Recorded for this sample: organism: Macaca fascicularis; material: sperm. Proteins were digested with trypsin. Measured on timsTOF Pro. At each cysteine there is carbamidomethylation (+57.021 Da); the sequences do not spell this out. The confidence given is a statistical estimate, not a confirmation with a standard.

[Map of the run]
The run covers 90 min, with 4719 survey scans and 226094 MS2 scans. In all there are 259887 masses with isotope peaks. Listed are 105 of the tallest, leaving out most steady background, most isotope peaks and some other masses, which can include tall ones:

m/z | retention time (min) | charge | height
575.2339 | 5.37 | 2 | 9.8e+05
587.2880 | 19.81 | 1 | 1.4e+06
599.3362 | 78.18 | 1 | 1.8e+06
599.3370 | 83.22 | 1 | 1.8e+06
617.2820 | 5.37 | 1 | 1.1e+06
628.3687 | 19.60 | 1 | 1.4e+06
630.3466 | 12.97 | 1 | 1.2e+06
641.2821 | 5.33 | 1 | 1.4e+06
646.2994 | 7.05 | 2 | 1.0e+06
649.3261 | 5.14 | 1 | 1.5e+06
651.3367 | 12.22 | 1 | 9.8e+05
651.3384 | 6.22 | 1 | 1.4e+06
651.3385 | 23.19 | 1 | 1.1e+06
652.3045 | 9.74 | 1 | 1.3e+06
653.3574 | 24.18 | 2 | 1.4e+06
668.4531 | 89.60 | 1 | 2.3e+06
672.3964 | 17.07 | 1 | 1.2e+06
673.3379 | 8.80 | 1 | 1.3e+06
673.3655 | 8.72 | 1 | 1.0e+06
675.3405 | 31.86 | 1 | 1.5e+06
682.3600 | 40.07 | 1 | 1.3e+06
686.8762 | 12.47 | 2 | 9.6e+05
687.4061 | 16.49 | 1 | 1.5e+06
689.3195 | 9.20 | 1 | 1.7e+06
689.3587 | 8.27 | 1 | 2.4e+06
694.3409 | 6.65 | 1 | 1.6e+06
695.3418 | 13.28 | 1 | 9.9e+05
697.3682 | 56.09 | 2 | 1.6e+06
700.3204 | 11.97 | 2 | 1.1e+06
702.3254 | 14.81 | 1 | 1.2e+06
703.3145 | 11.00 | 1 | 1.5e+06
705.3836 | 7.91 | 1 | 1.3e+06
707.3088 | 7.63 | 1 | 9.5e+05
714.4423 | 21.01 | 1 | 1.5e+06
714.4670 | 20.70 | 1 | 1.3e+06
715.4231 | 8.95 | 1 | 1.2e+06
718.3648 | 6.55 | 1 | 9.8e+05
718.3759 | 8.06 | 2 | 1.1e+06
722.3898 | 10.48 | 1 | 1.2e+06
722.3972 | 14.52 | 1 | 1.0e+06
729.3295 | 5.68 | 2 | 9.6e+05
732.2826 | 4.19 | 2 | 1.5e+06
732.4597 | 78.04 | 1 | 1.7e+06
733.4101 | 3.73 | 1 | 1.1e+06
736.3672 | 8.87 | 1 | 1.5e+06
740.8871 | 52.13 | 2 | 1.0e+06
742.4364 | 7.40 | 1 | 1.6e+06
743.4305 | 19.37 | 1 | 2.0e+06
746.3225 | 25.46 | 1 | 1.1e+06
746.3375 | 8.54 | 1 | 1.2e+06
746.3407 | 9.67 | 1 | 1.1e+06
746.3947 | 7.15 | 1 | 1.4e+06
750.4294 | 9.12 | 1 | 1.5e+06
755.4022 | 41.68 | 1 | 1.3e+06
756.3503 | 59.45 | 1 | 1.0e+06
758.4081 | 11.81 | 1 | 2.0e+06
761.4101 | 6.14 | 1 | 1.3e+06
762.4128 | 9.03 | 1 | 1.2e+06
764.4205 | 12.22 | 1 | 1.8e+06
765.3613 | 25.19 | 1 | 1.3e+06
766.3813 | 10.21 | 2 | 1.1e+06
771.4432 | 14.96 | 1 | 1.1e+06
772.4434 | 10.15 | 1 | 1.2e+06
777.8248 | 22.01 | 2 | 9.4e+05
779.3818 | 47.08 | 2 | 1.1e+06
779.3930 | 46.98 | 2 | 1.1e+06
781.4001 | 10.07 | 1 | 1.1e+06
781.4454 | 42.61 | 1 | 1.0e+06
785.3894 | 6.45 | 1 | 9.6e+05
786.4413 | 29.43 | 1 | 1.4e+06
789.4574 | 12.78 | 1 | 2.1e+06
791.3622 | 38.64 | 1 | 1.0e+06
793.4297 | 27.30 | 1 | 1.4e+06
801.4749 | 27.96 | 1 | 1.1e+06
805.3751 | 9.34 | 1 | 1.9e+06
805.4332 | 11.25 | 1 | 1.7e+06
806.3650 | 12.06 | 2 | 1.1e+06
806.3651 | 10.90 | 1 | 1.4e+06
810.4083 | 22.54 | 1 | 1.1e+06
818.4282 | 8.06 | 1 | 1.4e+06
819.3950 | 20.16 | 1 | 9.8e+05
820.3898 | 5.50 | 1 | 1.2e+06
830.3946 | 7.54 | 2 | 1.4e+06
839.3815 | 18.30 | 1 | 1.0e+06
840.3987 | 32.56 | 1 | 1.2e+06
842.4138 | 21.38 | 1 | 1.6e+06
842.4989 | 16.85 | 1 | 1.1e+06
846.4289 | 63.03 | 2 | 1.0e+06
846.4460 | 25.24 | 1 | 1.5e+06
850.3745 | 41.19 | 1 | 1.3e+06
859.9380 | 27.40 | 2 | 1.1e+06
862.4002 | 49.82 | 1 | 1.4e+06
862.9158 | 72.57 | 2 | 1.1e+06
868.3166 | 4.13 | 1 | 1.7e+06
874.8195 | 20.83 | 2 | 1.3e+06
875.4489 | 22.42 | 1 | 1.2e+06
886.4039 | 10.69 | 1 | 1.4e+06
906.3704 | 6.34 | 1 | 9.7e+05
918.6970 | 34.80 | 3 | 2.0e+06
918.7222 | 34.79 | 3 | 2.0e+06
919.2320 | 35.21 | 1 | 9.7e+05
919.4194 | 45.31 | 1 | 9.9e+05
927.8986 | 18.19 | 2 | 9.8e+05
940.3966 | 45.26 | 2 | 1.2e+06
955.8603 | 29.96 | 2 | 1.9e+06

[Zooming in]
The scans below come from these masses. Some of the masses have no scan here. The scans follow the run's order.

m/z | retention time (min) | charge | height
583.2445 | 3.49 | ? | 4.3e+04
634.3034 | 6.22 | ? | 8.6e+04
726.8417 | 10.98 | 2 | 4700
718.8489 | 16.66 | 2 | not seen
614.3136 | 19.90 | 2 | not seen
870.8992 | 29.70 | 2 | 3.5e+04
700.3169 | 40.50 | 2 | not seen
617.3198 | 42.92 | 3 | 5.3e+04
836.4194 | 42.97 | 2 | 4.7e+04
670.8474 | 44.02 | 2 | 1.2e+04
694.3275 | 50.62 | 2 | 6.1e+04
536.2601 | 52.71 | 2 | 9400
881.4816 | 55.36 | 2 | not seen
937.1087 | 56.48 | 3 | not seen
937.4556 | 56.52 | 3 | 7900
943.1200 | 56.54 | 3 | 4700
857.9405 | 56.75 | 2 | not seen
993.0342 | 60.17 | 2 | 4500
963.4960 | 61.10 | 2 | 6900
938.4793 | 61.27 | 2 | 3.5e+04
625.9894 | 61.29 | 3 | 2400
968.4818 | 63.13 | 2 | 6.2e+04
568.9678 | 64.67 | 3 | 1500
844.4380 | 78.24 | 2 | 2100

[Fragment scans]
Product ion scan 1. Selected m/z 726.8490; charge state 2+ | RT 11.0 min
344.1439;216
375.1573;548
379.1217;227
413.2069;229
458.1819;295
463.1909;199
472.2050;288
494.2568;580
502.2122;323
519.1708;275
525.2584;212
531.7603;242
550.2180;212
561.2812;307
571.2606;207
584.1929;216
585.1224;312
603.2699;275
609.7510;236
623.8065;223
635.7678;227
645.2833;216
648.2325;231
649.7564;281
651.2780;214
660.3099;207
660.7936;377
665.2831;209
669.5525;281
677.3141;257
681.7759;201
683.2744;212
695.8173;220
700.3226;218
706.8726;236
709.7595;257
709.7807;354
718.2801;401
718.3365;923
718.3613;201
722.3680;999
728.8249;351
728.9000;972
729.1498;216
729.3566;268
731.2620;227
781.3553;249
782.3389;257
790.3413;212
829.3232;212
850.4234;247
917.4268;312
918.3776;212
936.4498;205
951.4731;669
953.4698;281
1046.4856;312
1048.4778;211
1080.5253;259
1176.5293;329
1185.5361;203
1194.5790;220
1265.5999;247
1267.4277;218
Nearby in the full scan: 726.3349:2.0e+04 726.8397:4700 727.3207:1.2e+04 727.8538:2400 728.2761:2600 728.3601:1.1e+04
Putative IDs:
- TSANQTQDIIM(+15.99)SK	90%
Explained peaks: 494.2568 y4+, 722.3680 y6+, 850.4234 y7+, 951.4731 y8+, 603.2699 b6+, 531.7603 y9-NH3++, 1176.5293 y10-NH3+, 623.8065 y11-H2O++, 829.3232 b8-NH3+, 718.3365 precursor-NH3++

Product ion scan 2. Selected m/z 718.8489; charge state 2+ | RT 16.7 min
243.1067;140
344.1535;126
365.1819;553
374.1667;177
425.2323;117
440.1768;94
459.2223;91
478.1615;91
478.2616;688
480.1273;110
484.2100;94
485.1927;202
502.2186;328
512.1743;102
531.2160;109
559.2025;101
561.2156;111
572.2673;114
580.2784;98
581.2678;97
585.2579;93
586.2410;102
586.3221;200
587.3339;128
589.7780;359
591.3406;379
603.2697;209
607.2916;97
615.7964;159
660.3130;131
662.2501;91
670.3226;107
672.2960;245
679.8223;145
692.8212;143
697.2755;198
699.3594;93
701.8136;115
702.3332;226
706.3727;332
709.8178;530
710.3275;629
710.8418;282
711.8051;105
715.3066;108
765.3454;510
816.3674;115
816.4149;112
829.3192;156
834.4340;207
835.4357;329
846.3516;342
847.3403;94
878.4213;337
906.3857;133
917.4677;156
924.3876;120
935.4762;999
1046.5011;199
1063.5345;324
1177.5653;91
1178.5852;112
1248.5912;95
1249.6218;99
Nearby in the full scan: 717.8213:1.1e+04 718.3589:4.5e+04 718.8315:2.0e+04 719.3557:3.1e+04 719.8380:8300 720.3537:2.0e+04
Relative to scan 1, this peptide measures about 16.00 Da lighter. Shared peaks include that scan's b6+. Shifted by that mass: scan 1's y4+ to 478.2616, y6+ to 706.3727, y7+ to 834.4340, y8+ to 935.4762.
Putative IDs:
- TSANQTQDIIMSK	99%
Explained peaks: 365.1819 y3+, 478.2616 y4+, 591.3406 y5+, 706.3727 y6+, 834.4340 y7+, 935.4762 y8+, 1063.5345 y9+, 1177.5653 y10+, 1248.5912 y11+, 374.1667 b4+, 502.2186 b5+, 603.2697 b6+, 846.3516 b8+, 816.4149 y7-H2O+, 917.4677 y8-H2O+, 1046.5011 y9-NH3+, 580.2784 y10-H2O++, 615.7964 y11-H2O++, 484.2100 b5-H2O+, 485.1927 b5-NH3+, 585.2579 b6-H2O+, 586.2410 b6-NH3+, 829.3192 b8-NH3+, 710.3275 precursor-NH3++, 243.1067 internal-NQ, 344.1535 internal-NQT

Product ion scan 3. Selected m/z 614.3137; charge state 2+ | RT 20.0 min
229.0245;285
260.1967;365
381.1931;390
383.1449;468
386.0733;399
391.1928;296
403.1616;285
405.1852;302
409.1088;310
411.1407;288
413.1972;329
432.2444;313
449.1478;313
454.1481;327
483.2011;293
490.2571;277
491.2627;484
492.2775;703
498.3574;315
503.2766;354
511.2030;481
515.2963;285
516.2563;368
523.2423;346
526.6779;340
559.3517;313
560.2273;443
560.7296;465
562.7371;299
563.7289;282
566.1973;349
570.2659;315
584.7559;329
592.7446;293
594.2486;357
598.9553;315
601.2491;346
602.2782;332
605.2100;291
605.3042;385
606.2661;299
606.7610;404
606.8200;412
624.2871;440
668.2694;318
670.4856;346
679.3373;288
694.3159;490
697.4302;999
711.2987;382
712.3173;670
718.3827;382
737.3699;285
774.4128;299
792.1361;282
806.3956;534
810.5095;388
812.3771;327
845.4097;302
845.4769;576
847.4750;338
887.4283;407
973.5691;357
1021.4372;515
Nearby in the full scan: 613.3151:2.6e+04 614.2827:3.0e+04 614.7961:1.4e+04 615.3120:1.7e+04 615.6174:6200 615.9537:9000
Putative IDs:
- MGGHGALICALK	60%
- something else	40%
Explained peaks: 260.1967 y2+, 491.2627 y4+, 845.4769 y8+, 383.1449 b4+, 511.2030 b6+, 624.2871 b7+, 737.3699 b8+, 606.2661 b7-H2O+, 605.3042 precursor-H2O++

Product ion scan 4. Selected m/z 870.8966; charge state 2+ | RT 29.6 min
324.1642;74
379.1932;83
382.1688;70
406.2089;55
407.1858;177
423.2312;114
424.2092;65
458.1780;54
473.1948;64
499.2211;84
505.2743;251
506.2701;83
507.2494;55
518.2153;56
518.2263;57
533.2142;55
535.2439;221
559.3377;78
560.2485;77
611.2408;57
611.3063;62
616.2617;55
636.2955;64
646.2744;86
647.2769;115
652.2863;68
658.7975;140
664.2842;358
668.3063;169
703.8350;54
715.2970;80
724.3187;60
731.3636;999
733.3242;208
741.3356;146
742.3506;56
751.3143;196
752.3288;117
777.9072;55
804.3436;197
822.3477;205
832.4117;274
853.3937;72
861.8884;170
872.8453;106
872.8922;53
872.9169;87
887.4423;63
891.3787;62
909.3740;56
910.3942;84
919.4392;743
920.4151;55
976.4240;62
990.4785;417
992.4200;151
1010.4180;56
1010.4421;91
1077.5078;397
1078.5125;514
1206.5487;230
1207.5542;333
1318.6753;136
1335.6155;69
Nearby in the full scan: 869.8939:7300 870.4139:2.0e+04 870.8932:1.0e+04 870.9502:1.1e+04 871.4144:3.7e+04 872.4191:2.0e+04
Putative IDs:
- STAFQESASTPETWAK	99%
Explained peaks: 505.2743 y4+, 731.3636 y6+, 832.4117 y7+, 919.4392 y8+, 990.4785 y9+, 1077.5078 y10+, 1206.5487 y11+, 741.3356 y13++, 407.1858 b4+, 535.2439 b5+, 664.2842 b6+, 751.3143 b7+, 822.3477 b8+, 909.3740 b9+, 1010.4421 b10+, 658.7975 y12-H2O++, 518.2263 b5-NH3+, 646.2744 b6-H2O+, 804.3436 b8-H2O+, 891.3787 b9-H2O+, 992.4200 b10-H2O+, 379.1932 a4+, 507.2494 a5+, 861.8884 precursor-H2O++, 1078.5125 y10+ M+1, 1207.5542 y11+ M+1

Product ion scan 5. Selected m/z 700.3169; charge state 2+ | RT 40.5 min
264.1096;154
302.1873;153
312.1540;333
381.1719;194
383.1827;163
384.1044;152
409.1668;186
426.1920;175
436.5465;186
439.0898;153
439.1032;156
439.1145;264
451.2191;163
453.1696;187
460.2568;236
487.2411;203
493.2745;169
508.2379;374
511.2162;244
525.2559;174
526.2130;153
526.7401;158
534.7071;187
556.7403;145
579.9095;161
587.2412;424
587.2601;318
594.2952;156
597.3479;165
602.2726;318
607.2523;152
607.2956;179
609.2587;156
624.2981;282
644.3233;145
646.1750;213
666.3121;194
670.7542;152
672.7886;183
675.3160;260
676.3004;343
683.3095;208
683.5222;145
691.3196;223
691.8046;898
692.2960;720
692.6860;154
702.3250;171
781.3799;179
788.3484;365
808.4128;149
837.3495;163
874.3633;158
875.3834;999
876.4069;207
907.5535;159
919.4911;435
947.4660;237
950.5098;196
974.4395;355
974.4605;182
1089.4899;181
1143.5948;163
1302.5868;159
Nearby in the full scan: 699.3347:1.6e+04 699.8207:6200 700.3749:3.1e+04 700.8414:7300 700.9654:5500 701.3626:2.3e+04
Putative IDs:
- PDVNVSWDGEGPK	99%
Explained peaks: 487.2411 y5+, 602.2726 y6+, 788.3484 y7+, 875.3834 y8+, 974.4605 y9+, 594.2952 y11++, 1302.5868 y12+, 312.1540 b3+, 426.1920 b4+, 525.2559 b5+, 409.1668 b4-NH3+, 508.2379 b5-NH3+, 691.3196 precursor-H2O++, 691.8046 precursor-NH3++

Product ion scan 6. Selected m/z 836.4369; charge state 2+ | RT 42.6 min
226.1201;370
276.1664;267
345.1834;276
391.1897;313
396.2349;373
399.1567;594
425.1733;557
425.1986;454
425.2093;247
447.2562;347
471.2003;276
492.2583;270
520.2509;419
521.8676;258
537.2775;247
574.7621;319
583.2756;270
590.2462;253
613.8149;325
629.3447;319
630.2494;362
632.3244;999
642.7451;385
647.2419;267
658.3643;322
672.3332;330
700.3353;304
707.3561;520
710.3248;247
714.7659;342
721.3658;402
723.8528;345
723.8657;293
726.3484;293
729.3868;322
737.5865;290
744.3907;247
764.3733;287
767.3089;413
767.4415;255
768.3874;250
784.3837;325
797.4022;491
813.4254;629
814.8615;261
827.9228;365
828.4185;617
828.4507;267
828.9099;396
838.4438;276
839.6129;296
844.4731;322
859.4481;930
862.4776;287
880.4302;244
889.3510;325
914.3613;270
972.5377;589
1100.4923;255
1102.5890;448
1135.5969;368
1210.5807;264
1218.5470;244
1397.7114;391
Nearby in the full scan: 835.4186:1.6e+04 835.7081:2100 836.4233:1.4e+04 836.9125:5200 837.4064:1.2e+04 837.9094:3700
Putative IDs:
- KFFNYINLNAVSNK	90%
Explained peaks: 447.2562 y4+, 632.3244 y6+, 859.4481 y8+, 972.5377 y9+, 1135.5969 y10+, 276.1664 b2+, 537.2775 b4+, 700.3353 b5+, 813.4254 b6+, 520.2509 b4-NH3+, 827.9228 precursor-NH3++, 391.1897 internal-NYI, 425.1733 internal-FNY, 828.4185 precursor-NH3++ M+1

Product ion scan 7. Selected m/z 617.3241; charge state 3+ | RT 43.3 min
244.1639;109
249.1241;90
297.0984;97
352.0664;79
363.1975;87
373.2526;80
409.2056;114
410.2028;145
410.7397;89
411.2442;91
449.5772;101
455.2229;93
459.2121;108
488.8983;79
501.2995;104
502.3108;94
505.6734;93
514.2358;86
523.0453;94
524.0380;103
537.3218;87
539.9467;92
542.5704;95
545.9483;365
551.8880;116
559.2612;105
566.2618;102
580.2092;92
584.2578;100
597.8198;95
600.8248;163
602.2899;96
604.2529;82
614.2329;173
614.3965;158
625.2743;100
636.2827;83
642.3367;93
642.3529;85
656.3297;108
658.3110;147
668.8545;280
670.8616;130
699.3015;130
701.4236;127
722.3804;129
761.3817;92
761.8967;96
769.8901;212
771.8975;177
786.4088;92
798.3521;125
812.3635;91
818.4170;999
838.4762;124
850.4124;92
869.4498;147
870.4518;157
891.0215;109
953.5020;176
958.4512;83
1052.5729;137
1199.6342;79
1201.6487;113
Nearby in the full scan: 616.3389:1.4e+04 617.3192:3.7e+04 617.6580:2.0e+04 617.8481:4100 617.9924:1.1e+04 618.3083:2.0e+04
Putative IDs:
- TLPAMHFVDHSLQVVR	99%
Explained peaks: 373.2526 y3+, 614.3965 y5+, 701.4236 y6+, 838.4762 y7+, 953.5020 y8+, 1052.5729 y9+, 1199.6342 y10+, 668.8545 y11++, 769.8901 y13++, 818.4170 y14++, 545.9483 y14+++, 410.7397 y7-H2O++, 761.3817 y13-NH3++, 566.2618 b10-H2O++, 584.2578 internal-PAMHF, 411.2442 y7-H2O++ M+1

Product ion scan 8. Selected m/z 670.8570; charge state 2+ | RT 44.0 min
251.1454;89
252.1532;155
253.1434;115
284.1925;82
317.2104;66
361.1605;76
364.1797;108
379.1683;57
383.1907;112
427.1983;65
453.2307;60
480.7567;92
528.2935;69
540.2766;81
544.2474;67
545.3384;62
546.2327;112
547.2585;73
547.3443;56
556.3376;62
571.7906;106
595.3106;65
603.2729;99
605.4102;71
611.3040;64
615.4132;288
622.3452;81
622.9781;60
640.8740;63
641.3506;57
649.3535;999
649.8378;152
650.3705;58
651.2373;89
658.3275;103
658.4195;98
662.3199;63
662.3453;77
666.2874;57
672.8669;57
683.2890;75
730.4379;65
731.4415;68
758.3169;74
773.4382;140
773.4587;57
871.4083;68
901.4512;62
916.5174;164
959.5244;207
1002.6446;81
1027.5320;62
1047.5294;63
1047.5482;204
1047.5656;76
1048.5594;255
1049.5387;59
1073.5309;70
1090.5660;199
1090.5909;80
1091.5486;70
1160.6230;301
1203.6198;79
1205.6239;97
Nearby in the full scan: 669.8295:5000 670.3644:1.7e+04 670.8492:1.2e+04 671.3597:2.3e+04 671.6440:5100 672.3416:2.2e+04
Putative IDs:
- HLMWDLGK(+43.01)GLK	85%
- something else	15%
Explained peaks: 317.2104 y3+, 545.3384 y5+, 658.4195 y6+, 773.4587 y7+, 959.5244 y8+, 1090.5660 y9+, 251.1454 b2+, 683.2890 b5+, 427.1983 b7++, 1073.5309 y9-NH3+, 364.1797 b3-H2O+, 662.3453 precursor-NH3++

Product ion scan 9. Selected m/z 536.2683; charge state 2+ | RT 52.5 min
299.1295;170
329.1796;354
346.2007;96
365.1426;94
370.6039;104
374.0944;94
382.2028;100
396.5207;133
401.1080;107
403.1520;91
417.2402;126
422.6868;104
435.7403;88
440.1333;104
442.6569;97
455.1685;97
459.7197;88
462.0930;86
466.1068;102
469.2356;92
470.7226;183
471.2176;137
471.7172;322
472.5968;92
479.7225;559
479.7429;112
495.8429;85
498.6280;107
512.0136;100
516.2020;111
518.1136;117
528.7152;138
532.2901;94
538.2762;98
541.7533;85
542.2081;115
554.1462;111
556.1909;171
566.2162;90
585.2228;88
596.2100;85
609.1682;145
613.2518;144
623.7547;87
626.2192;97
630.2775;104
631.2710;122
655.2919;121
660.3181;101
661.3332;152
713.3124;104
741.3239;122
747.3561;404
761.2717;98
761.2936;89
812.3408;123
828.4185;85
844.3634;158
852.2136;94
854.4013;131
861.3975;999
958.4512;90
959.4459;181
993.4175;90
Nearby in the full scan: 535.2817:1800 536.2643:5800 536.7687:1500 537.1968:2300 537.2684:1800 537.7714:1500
Putative IDs:
- LPNSGGEAQAK	99%
Explained peaks: 346.2007 y3+, 417.2402 y4+, 660.3181 y7+, 747.3561 y8+, 861.3975 y9+, 958.4512 y10+, 479.7225 y10++, 469.2356 b5+, 655.2919 b7+, 854.4013 b9+, 329.1796 y3-NH3+, 844.3634 y9-NH3+, 422.6868 y9-NH3++, 470.7226 y10-H2O++, 471.2176 y10-NH3++, 299.1295 internal-PNS

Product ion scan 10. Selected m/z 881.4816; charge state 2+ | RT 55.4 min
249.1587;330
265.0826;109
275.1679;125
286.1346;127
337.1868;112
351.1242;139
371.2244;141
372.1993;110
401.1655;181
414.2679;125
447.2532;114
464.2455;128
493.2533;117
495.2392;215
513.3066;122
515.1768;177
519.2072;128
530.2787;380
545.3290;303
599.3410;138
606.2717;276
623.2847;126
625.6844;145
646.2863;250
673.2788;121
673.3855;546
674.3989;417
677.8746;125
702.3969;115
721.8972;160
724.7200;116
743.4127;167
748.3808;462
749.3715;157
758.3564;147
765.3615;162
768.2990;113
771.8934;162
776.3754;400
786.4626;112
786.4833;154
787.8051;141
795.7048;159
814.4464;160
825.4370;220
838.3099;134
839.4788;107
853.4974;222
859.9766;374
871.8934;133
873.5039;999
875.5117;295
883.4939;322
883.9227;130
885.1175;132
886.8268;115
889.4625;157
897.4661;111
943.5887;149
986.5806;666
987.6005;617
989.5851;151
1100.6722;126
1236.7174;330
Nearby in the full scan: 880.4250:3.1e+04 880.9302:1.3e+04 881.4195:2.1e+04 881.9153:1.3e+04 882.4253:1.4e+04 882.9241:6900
Putative IDs:
- IYVDDGLISLQVK(+43.01)QK	30%
- IYVDDGLISLQVKQK(+43.01)	10%
- something else	60%
Explained peaks (top candidate): 275.1679 y2+, 545.3290 y4+, 673.3855 y5+, 786.4833 y6+, 873.5039 y7+, 986.5806 y8+, 743.4127 y13++, 606.2717 b5+, 776.3754 b7+, 889.4625 b8+, 758.3564 b7-H2O+, 249.1587 a2+, 748.3808 a7+, 286.1346 internal-DGL, 371.2244 internal-GLIS, 401.1655 internal-DDGL

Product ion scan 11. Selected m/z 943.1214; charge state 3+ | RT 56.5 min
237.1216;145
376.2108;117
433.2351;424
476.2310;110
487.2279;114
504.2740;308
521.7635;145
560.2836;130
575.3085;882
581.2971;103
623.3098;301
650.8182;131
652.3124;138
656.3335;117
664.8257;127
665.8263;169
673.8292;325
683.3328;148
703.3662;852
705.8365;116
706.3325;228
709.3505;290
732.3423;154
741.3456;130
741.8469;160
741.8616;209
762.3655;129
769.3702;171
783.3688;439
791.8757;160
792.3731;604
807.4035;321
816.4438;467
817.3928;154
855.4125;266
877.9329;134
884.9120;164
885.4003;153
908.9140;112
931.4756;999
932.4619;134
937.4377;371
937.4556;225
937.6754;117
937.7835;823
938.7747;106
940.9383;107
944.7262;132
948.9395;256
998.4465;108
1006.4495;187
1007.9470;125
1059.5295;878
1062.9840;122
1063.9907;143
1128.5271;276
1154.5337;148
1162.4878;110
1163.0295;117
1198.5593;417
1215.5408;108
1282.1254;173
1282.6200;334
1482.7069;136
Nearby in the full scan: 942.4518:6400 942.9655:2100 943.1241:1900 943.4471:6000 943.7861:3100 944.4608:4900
Putative IDs:
- TYPEWHVATEPVATWQDIQAAGTQK	99%
Explained peaks: 376.2108 y3+, 433.2351 y4+, 504.2740 y5+, 575.3085 y6+, 703.3662 y7+, 816.4438 y8+, 931.4756 y9+, 1059.5295 y10+, 623.3098 y11++, 673.8292 y12++, 709.3505 y13++, 807.4035 y15++, 1282.1254 y23++, 705.8365 b12++, 741.3456 b13++, 791.8757 b14++, 884.9120 b15++, 948.9395 b16++, 1006.4495 b17++, 1062.9840 b18++, 521.7635 y10-NH3++, 664.8257 y12-H2O++, 732.3423 b13-H2O++, 237.1216 a2+, 937.4556 precursor-NH3+++, 487.2279 internal-ATWQ, 741.8469 b13++ M+1, 1282.6200 y23++ M+1

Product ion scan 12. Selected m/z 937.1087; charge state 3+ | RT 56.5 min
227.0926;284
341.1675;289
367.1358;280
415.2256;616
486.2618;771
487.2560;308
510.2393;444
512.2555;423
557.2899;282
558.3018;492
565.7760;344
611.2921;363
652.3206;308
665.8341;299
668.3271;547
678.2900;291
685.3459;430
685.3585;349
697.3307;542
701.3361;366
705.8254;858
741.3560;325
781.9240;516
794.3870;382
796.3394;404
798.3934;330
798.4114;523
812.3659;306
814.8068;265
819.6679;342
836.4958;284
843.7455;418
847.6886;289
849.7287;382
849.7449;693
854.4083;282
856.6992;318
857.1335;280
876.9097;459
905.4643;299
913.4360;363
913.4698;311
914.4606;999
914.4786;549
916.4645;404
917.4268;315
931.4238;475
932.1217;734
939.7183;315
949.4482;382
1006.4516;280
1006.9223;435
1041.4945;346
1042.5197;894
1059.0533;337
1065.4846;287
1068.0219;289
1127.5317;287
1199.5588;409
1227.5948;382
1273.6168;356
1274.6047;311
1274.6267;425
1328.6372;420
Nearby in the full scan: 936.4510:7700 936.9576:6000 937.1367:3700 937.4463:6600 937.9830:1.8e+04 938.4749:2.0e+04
Putative IDs:
- TYPEWHVATEPVATWQDIQAAGT(-18.01)QK	40%
- something else	60%
Explained peaks: 415.2256 y4+, 486.2618 y5+, 557.2899 y6+, 685.3585 y7+, 913.4698 y9+, 1227.5948 y11+, 1328.6372 y12+, 798.4114 y15++, 913.4360 b7+, 705.8254 b12++, 741.3560 b13++, 1006.4516 b17++, 668.3271 y7-NH3+, 512.2555 y10-H2O++, 854.4083 y16-NH3++, 796.3394 b6-H2O+, 931.4238 precursor-NH3+++

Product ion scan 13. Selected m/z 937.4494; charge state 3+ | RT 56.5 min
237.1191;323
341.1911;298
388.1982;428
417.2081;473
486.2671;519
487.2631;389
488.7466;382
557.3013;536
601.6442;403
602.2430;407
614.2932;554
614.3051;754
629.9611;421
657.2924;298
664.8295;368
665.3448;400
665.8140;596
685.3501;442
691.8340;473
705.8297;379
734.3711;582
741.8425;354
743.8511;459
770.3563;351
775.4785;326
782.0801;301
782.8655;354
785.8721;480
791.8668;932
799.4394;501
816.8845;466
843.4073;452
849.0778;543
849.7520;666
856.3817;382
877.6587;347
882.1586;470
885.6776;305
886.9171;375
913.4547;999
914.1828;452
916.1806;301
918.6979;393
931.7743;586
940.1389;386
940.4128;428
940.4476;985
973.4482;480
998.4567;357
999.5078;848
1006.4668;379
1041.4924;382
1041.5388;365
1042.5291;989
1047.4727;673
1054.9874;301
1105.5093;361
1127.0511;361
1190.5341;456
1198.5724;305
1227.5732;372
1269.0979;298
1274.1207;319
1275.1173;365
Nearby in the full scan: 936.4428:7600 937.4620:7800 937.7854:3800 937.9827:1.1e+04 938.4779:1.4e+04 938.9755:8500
Putative IDs: unassigned

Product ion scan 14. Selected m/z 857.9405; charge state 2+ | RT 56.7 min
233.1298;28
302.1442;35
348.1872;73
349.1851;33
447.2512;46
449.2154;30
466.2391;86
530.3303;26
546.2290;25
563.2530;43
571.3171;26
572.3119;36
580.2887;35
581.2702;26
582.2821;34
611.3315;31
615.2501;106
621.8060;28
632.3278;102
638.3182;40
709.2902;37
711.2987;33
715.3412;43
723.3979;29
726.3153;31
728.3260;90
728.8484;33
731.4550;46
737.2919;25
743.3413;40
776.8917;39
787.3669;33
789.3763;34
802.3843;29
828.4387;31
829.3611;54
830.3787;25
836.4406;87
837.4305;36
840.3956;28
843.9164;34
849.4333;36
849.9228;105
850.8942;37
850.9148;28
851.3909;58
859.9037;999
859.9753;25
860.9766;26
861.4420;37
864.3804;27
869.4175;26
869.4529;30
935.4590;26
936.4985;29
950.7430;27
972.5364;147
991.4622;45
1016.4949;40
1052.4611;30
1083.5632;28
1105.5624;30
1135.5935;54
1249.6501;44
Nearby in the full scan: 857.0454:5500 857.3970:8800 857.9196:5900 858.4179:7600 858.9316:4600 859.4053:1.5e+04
Putative IDs:
- K(+43.01)FFNYINLNAVSNK	40%
- something else	60%
Explained peaks: 348.1872 y3+, 447.2512 y4+, 632.3278 y6+, 972.5364 y9+, 1135.5935 y10+, 1249.6501 y11+, 466.2391 b3+, 580.2887 b4+, 743.3413 b5+, 1083.5632 b8+, 302.1442 b2-NH3+, 449.2154 b3-NH3+, 563.2530 b4-NH3+, 726.3153 b5-NH3+, 849.4333 precursor-NH3++

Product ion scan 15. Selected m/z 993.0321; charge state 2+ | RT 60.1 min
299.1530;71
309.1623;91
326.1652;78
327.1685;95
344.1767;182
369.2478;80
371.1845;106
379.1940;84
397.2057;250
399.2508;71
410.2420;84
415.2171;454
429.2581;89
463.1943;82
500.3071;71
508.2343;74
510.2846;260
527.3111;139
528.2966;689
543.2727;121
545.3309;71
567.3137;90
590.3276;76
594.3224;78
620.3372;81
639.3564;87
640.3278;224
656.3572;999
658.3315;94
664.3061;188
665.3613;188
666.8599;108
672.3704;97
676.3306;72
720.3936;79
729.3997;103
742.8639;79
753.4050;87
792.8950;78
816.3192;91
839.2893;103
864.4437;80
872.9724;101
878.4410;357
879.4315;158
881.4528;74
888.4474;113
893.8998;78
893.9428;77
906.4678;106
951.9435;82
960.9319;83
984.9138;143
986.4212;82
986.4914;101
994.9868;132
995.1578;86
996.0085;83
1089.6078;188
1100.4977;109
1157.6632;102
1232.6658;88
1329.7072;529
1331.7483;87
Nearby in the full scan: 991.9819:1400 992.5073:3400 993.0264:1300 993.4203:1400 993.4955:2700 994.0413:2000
Putative IDs:
- ELTALQPQLILTSEETAK	90%
Explained peaks: 664.3061 y6+, 878.4410 y8+, 1232.6658 y11+, 1329.7072 y12+, 665.3613 y12++, 729.3997 y13++, 344.1767 b3+, 415.2171 b4+, 528.2966 b5+, 656.3572 b6+, 753.4050 b7+, 881.4528 b8+, 720.3936 y13-H2O++, 326.1652 b3-H2O+, 397.2057 b4-H2O+, 510.2846 b5-H2O+, 864.4437 b8-NH3+, 1089.6078 b10-H2O+, 500.3071 a5+

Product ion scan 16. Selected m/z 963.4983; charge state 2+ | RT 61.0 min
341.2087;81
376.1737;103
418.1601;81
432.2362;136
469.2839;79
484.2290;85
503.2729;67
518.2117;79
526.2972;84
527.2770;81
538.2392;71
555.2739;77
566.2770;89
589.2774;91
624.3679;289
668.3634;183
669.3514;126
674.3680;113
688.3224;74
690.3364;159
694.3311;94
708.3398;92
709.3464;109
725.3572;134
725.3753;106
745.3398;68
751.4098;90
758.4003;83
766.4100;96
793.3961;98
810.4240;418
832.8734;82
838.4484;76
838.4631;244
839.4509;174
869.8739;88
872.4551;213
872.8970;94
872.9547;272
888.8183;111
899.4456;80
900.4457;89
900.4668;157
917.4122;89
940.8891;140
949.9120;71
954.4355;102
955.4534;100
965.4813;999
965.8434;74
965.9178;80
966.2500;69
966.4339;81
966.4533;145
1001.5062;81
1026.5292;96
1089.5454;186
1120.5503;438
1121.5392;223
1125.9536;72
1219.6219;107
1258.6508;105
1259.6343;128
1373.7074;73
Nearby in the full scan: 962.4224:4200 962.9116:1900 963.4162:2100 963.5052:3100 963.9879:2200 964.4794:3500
Putative IDs:
- PTLNELGISTPEELGLDK	90%
Explained peaks: 432.2362 y4+, 674.3680 y6+, 900.4668 y8+, 1001.5062 y9+, 1258.6508 y12+, 555.2739 b5+, 668.3634 b6+, 725.3753 b7+, 838.4631 b8+, 1026.5292 b10+, 538.2392 b5-NH3+, 708.3398 b7-NH3+, 527.2770 a5+

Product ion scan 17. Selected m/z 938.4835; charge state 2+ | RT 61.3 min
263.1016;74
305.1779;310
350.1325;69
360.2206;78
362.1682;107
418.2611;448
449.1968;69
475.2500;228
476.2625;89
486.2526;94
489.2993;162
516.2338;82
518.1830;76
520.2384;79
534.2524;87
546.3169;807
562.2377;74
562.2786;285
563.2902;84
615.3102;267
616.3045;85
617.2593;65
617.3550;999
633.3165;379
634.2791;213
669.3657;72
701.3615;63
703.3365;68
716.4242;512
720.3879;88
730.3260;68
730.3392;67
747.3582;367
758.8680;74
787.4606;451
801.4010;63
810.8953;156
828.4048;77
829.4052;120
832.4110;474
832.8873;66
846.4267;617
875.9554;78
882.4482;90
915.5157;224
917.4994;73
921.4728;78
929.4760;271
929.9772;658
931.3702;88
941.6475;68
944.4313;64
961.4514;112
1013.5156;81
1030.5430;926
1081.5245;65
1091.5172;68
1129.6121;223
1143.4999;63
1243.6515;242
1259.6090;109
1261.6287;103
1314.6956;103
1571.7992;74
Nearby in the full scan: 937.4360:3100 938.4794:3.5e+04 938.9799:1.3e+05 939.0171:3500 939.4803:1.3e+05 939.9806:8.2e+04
Putative IDs:
- IVFDSANVDQAVAGALASK	99%
Explained peaks: 305.1779 y3+, 418.2611 y4+, 489.2993 y5+, 546.3169 y6+, 617.3550 y7+, 716.4242 y8+, 787.4606 y9+, 915.5157 y10+, 1030.5430 y11+, 1129.6121 y12+, 1243.6515 y13+, 1314.6956 y14+, 701.3615 y15++, 758.8680 y16++, 832.4110 y17++, 360.2206 b3+, 475.2500 b4+, 562.2786 b5+, 633.3165 b6+, 747.3582 b7+, 846.4267 b8+, 961.4514 b9+, 1259.6090 b12+, 1571.7992 b16+, 1013.5156 y11-NH3+, 615.3102 b6-H2O+, 730.3392 b7-NH3+, 828.4048 b8-H2O+, 829.4052 b8-NH3+, 944.4313 b9-NH3+, 929.4760 precursor-H2O++, 929.9772 precursor-NH3++, 263.1016 internal-FD, 350.1325 internal-FDS, 362.1682 internal-VFD, 449.1968 internal-VFDS

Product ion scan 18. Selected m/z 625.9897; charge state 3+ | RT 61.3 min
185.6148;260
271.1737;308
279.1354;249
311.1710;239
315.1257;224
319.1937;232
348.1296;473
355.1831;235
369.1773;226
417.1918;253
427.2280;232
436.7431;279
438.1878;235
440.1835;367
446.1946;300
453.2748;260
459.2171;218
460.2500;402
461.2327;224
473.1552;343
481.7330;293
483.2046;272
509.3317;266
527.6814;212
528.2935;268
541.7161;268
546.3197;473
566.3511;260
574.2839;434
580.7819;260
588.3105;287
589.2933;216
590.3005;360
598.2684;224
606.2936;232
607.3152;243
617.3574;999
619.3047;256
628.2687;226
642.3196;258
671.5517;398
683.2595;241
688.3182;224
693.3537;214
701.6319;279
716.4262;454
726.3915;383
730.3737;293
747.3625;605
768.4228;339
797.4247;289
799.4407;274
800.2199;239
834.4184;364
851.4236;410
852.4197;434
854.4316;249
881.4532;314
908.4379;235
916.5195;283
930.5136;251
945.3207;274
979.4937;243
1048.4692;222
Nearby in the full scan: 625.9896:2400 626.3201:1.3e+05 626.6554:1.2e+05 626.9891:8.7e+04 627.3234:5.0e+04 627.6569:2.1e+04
Same neutral mass as scan 17, at another charge and at about the same time. The peaks in common include that scan's b7+, y6+, y7+ and y8+.
Putative IDs:
- IVFDSANVDQAVAGALASK	60%
- something else	40%
Explained peaks: 546.3197 y6+, 617.3574 y7+, 716.4262 y8+, 747.3625 b7+

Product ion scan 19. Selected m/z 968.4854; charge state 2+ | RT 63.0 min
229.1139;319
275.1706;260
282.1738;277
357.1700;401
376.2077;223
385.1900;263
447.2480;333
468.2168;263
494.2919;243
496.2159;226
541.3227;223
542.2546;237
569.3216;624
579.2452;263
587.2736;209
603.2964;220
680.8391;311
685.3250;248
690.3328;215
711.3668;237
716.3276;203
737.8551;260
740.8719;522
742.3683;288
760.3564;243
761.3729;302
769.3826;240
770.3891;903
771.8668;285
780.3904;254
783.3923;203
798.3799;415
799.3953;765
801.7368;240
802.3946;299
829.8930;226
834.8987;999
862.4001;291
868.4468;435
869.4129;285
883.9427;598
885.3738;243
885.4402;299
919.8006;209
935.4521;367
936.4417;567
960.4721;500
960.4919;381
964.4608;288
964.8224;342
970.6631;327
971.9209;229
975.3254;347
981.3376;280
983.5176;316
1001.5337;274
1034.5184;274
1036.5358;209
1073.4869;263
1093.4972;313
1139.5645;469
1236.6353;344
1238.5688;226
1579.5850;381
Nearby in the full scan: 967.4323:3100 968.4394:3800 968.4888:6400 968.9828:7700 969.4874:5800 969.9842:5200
Putative IDs:
- GIVEGLMTTVHSYTATQK	99%
Explained peaks: 275.1706 y2+, 447.2480 y4+, 711.3668 y6+, 798.3799 y7+, 935.4521 y8+, 1034.5184 y9+, 1236.6353 y11+, 740.8719 y13++, 769.3826 y14++, 569.3216 b6+, 1001.5337 b10+, 780.3904 y7-H2O+, 783.3923 b8-H2O+, 983.5176 b10-H2O+, 771.8668 b15-H2O++

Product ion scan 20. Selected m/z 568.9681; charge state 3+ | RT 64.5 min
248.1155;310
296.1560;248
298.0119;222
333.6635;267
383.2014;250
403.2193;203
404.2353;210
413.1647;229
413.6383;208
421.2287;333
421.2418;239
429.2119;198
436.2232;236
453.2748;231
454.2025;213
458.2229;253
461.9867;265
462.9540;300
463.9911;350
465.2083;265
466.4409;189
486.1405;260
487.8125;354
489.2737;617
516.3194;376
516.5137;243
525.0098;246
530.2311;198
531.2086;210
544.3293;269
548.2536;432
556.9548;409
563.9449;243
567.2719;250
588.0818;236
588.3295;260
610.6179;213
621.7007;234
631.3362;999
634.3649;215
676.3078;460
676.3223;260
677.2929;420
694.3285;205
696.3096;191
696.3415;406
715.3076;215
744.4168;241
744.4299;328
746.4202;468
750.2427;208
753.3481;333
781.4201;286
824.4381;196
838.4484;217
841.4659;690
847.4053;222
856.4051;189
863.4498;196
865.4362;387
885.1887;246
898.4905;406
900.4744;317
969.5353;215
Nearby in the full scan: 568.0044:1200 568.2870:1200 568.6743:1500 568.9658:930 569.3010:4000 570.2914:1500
Putative IDs:
- QHWLEIGPLDLVER	90%
Explained peaks: 516.3194 y4+, 631.3362 y5+, 744.4299 y6+, 841.4659 y7+, 421.2418 y7++, 898.4905 y8+, 694.3285 b5+, 824.4381 y7-NH3+, 248.1155 b2-H2O+, 548.2536 b4-NH3+, 676.3223 b5-H2O+, 677.2929 b5-NH3+, 847.4053 b7-NH3+, 429.2119 internal-WLE

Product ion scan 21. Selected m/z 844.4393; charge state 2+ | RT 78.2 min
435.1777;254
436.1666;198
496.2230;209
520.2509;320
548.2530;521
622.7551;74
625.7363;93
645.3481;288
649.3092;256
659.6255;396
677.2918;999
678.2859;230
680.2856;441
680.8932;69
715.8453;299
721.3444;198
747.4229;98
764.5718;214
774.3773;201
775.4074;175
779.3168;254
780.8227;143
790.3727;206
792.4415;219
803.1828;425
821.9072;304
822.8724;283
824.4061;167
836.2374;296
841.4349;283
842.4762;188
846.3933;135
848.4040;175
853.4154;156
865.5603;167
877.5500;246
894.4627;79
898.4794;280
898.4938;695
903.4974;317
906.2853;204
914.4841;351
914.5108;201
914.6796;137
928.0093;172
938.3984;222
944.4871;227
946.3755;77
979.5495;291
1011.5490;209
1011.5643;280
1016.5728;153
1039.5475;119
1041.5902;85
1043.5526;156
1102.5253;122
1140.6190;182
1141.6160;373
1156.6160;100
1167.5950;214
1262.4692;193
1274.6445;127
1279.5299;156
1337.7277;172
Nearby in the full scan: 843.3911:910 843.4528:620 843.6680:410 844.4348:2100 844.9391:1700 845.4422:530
Putative IDs:
- (-17.03)-QHWLEIGPLDLVER	90%
Explained peaks: 898.4938 y8+, 1011.5643 y9+, 1140.6190 y10+, 435.1777 b3+, 548.2530 b4+, 677.2918 b5+, 790.3727 b6+

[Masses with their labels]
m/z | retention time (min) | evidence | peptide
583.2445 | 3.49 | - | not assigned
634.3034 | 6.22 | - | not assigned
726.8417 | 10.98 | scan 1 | TSANQTQDIIM(+15.99)SK
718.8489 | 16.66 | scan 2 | TSANQTQDIIMSK
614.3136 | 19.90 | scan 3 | MGGHGALICALK (uncertain)
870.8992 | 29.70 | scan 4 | STAFQESASTPETWAK
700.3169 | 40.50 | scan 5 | PDVNVSWDGEGPK
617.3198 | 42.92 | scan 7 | TLPAMHFVDHSLQVVR
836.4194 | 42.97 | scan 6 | KFFNYINLNAVSNK
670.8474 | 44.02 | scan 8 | HLMWDLGK(+43.01)GLK
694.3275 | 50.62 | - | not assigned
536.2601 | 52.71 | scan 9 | LPNSGGEAQAK
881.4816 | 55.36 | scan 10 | IYVDDGLISLQVK(+43.01)QK (only a guess)
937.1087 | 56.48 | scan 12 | TYPEWHVATEPVATWQDIQAAGT(-18.01)QK (only a guess)
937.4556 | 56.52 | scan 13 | not assigned
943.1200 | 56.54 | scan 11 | TYPEWHVATEPVATWQDIQAAGTQK
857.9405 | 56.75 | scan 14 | K(+43.01)FFNYINLNAVSNK (only a guess)
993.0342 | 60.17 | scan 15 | ELTALQPQLILTSEETAK
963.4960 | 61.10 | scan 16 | PTLNELGISTPEELGLDK
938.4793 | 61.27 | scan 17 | IVFDSANVDQAVAGALASK
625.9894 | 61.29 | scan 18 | IVFDSANVDQAVAGALASK (uncertain)
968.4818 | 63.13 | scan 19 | GIVEGLMTTVHSYTATQK
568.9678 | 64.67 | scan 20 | QHWLEIGPLDLVER
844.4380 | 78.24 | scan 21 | (-17.03)-QHWLEIGPLDLVER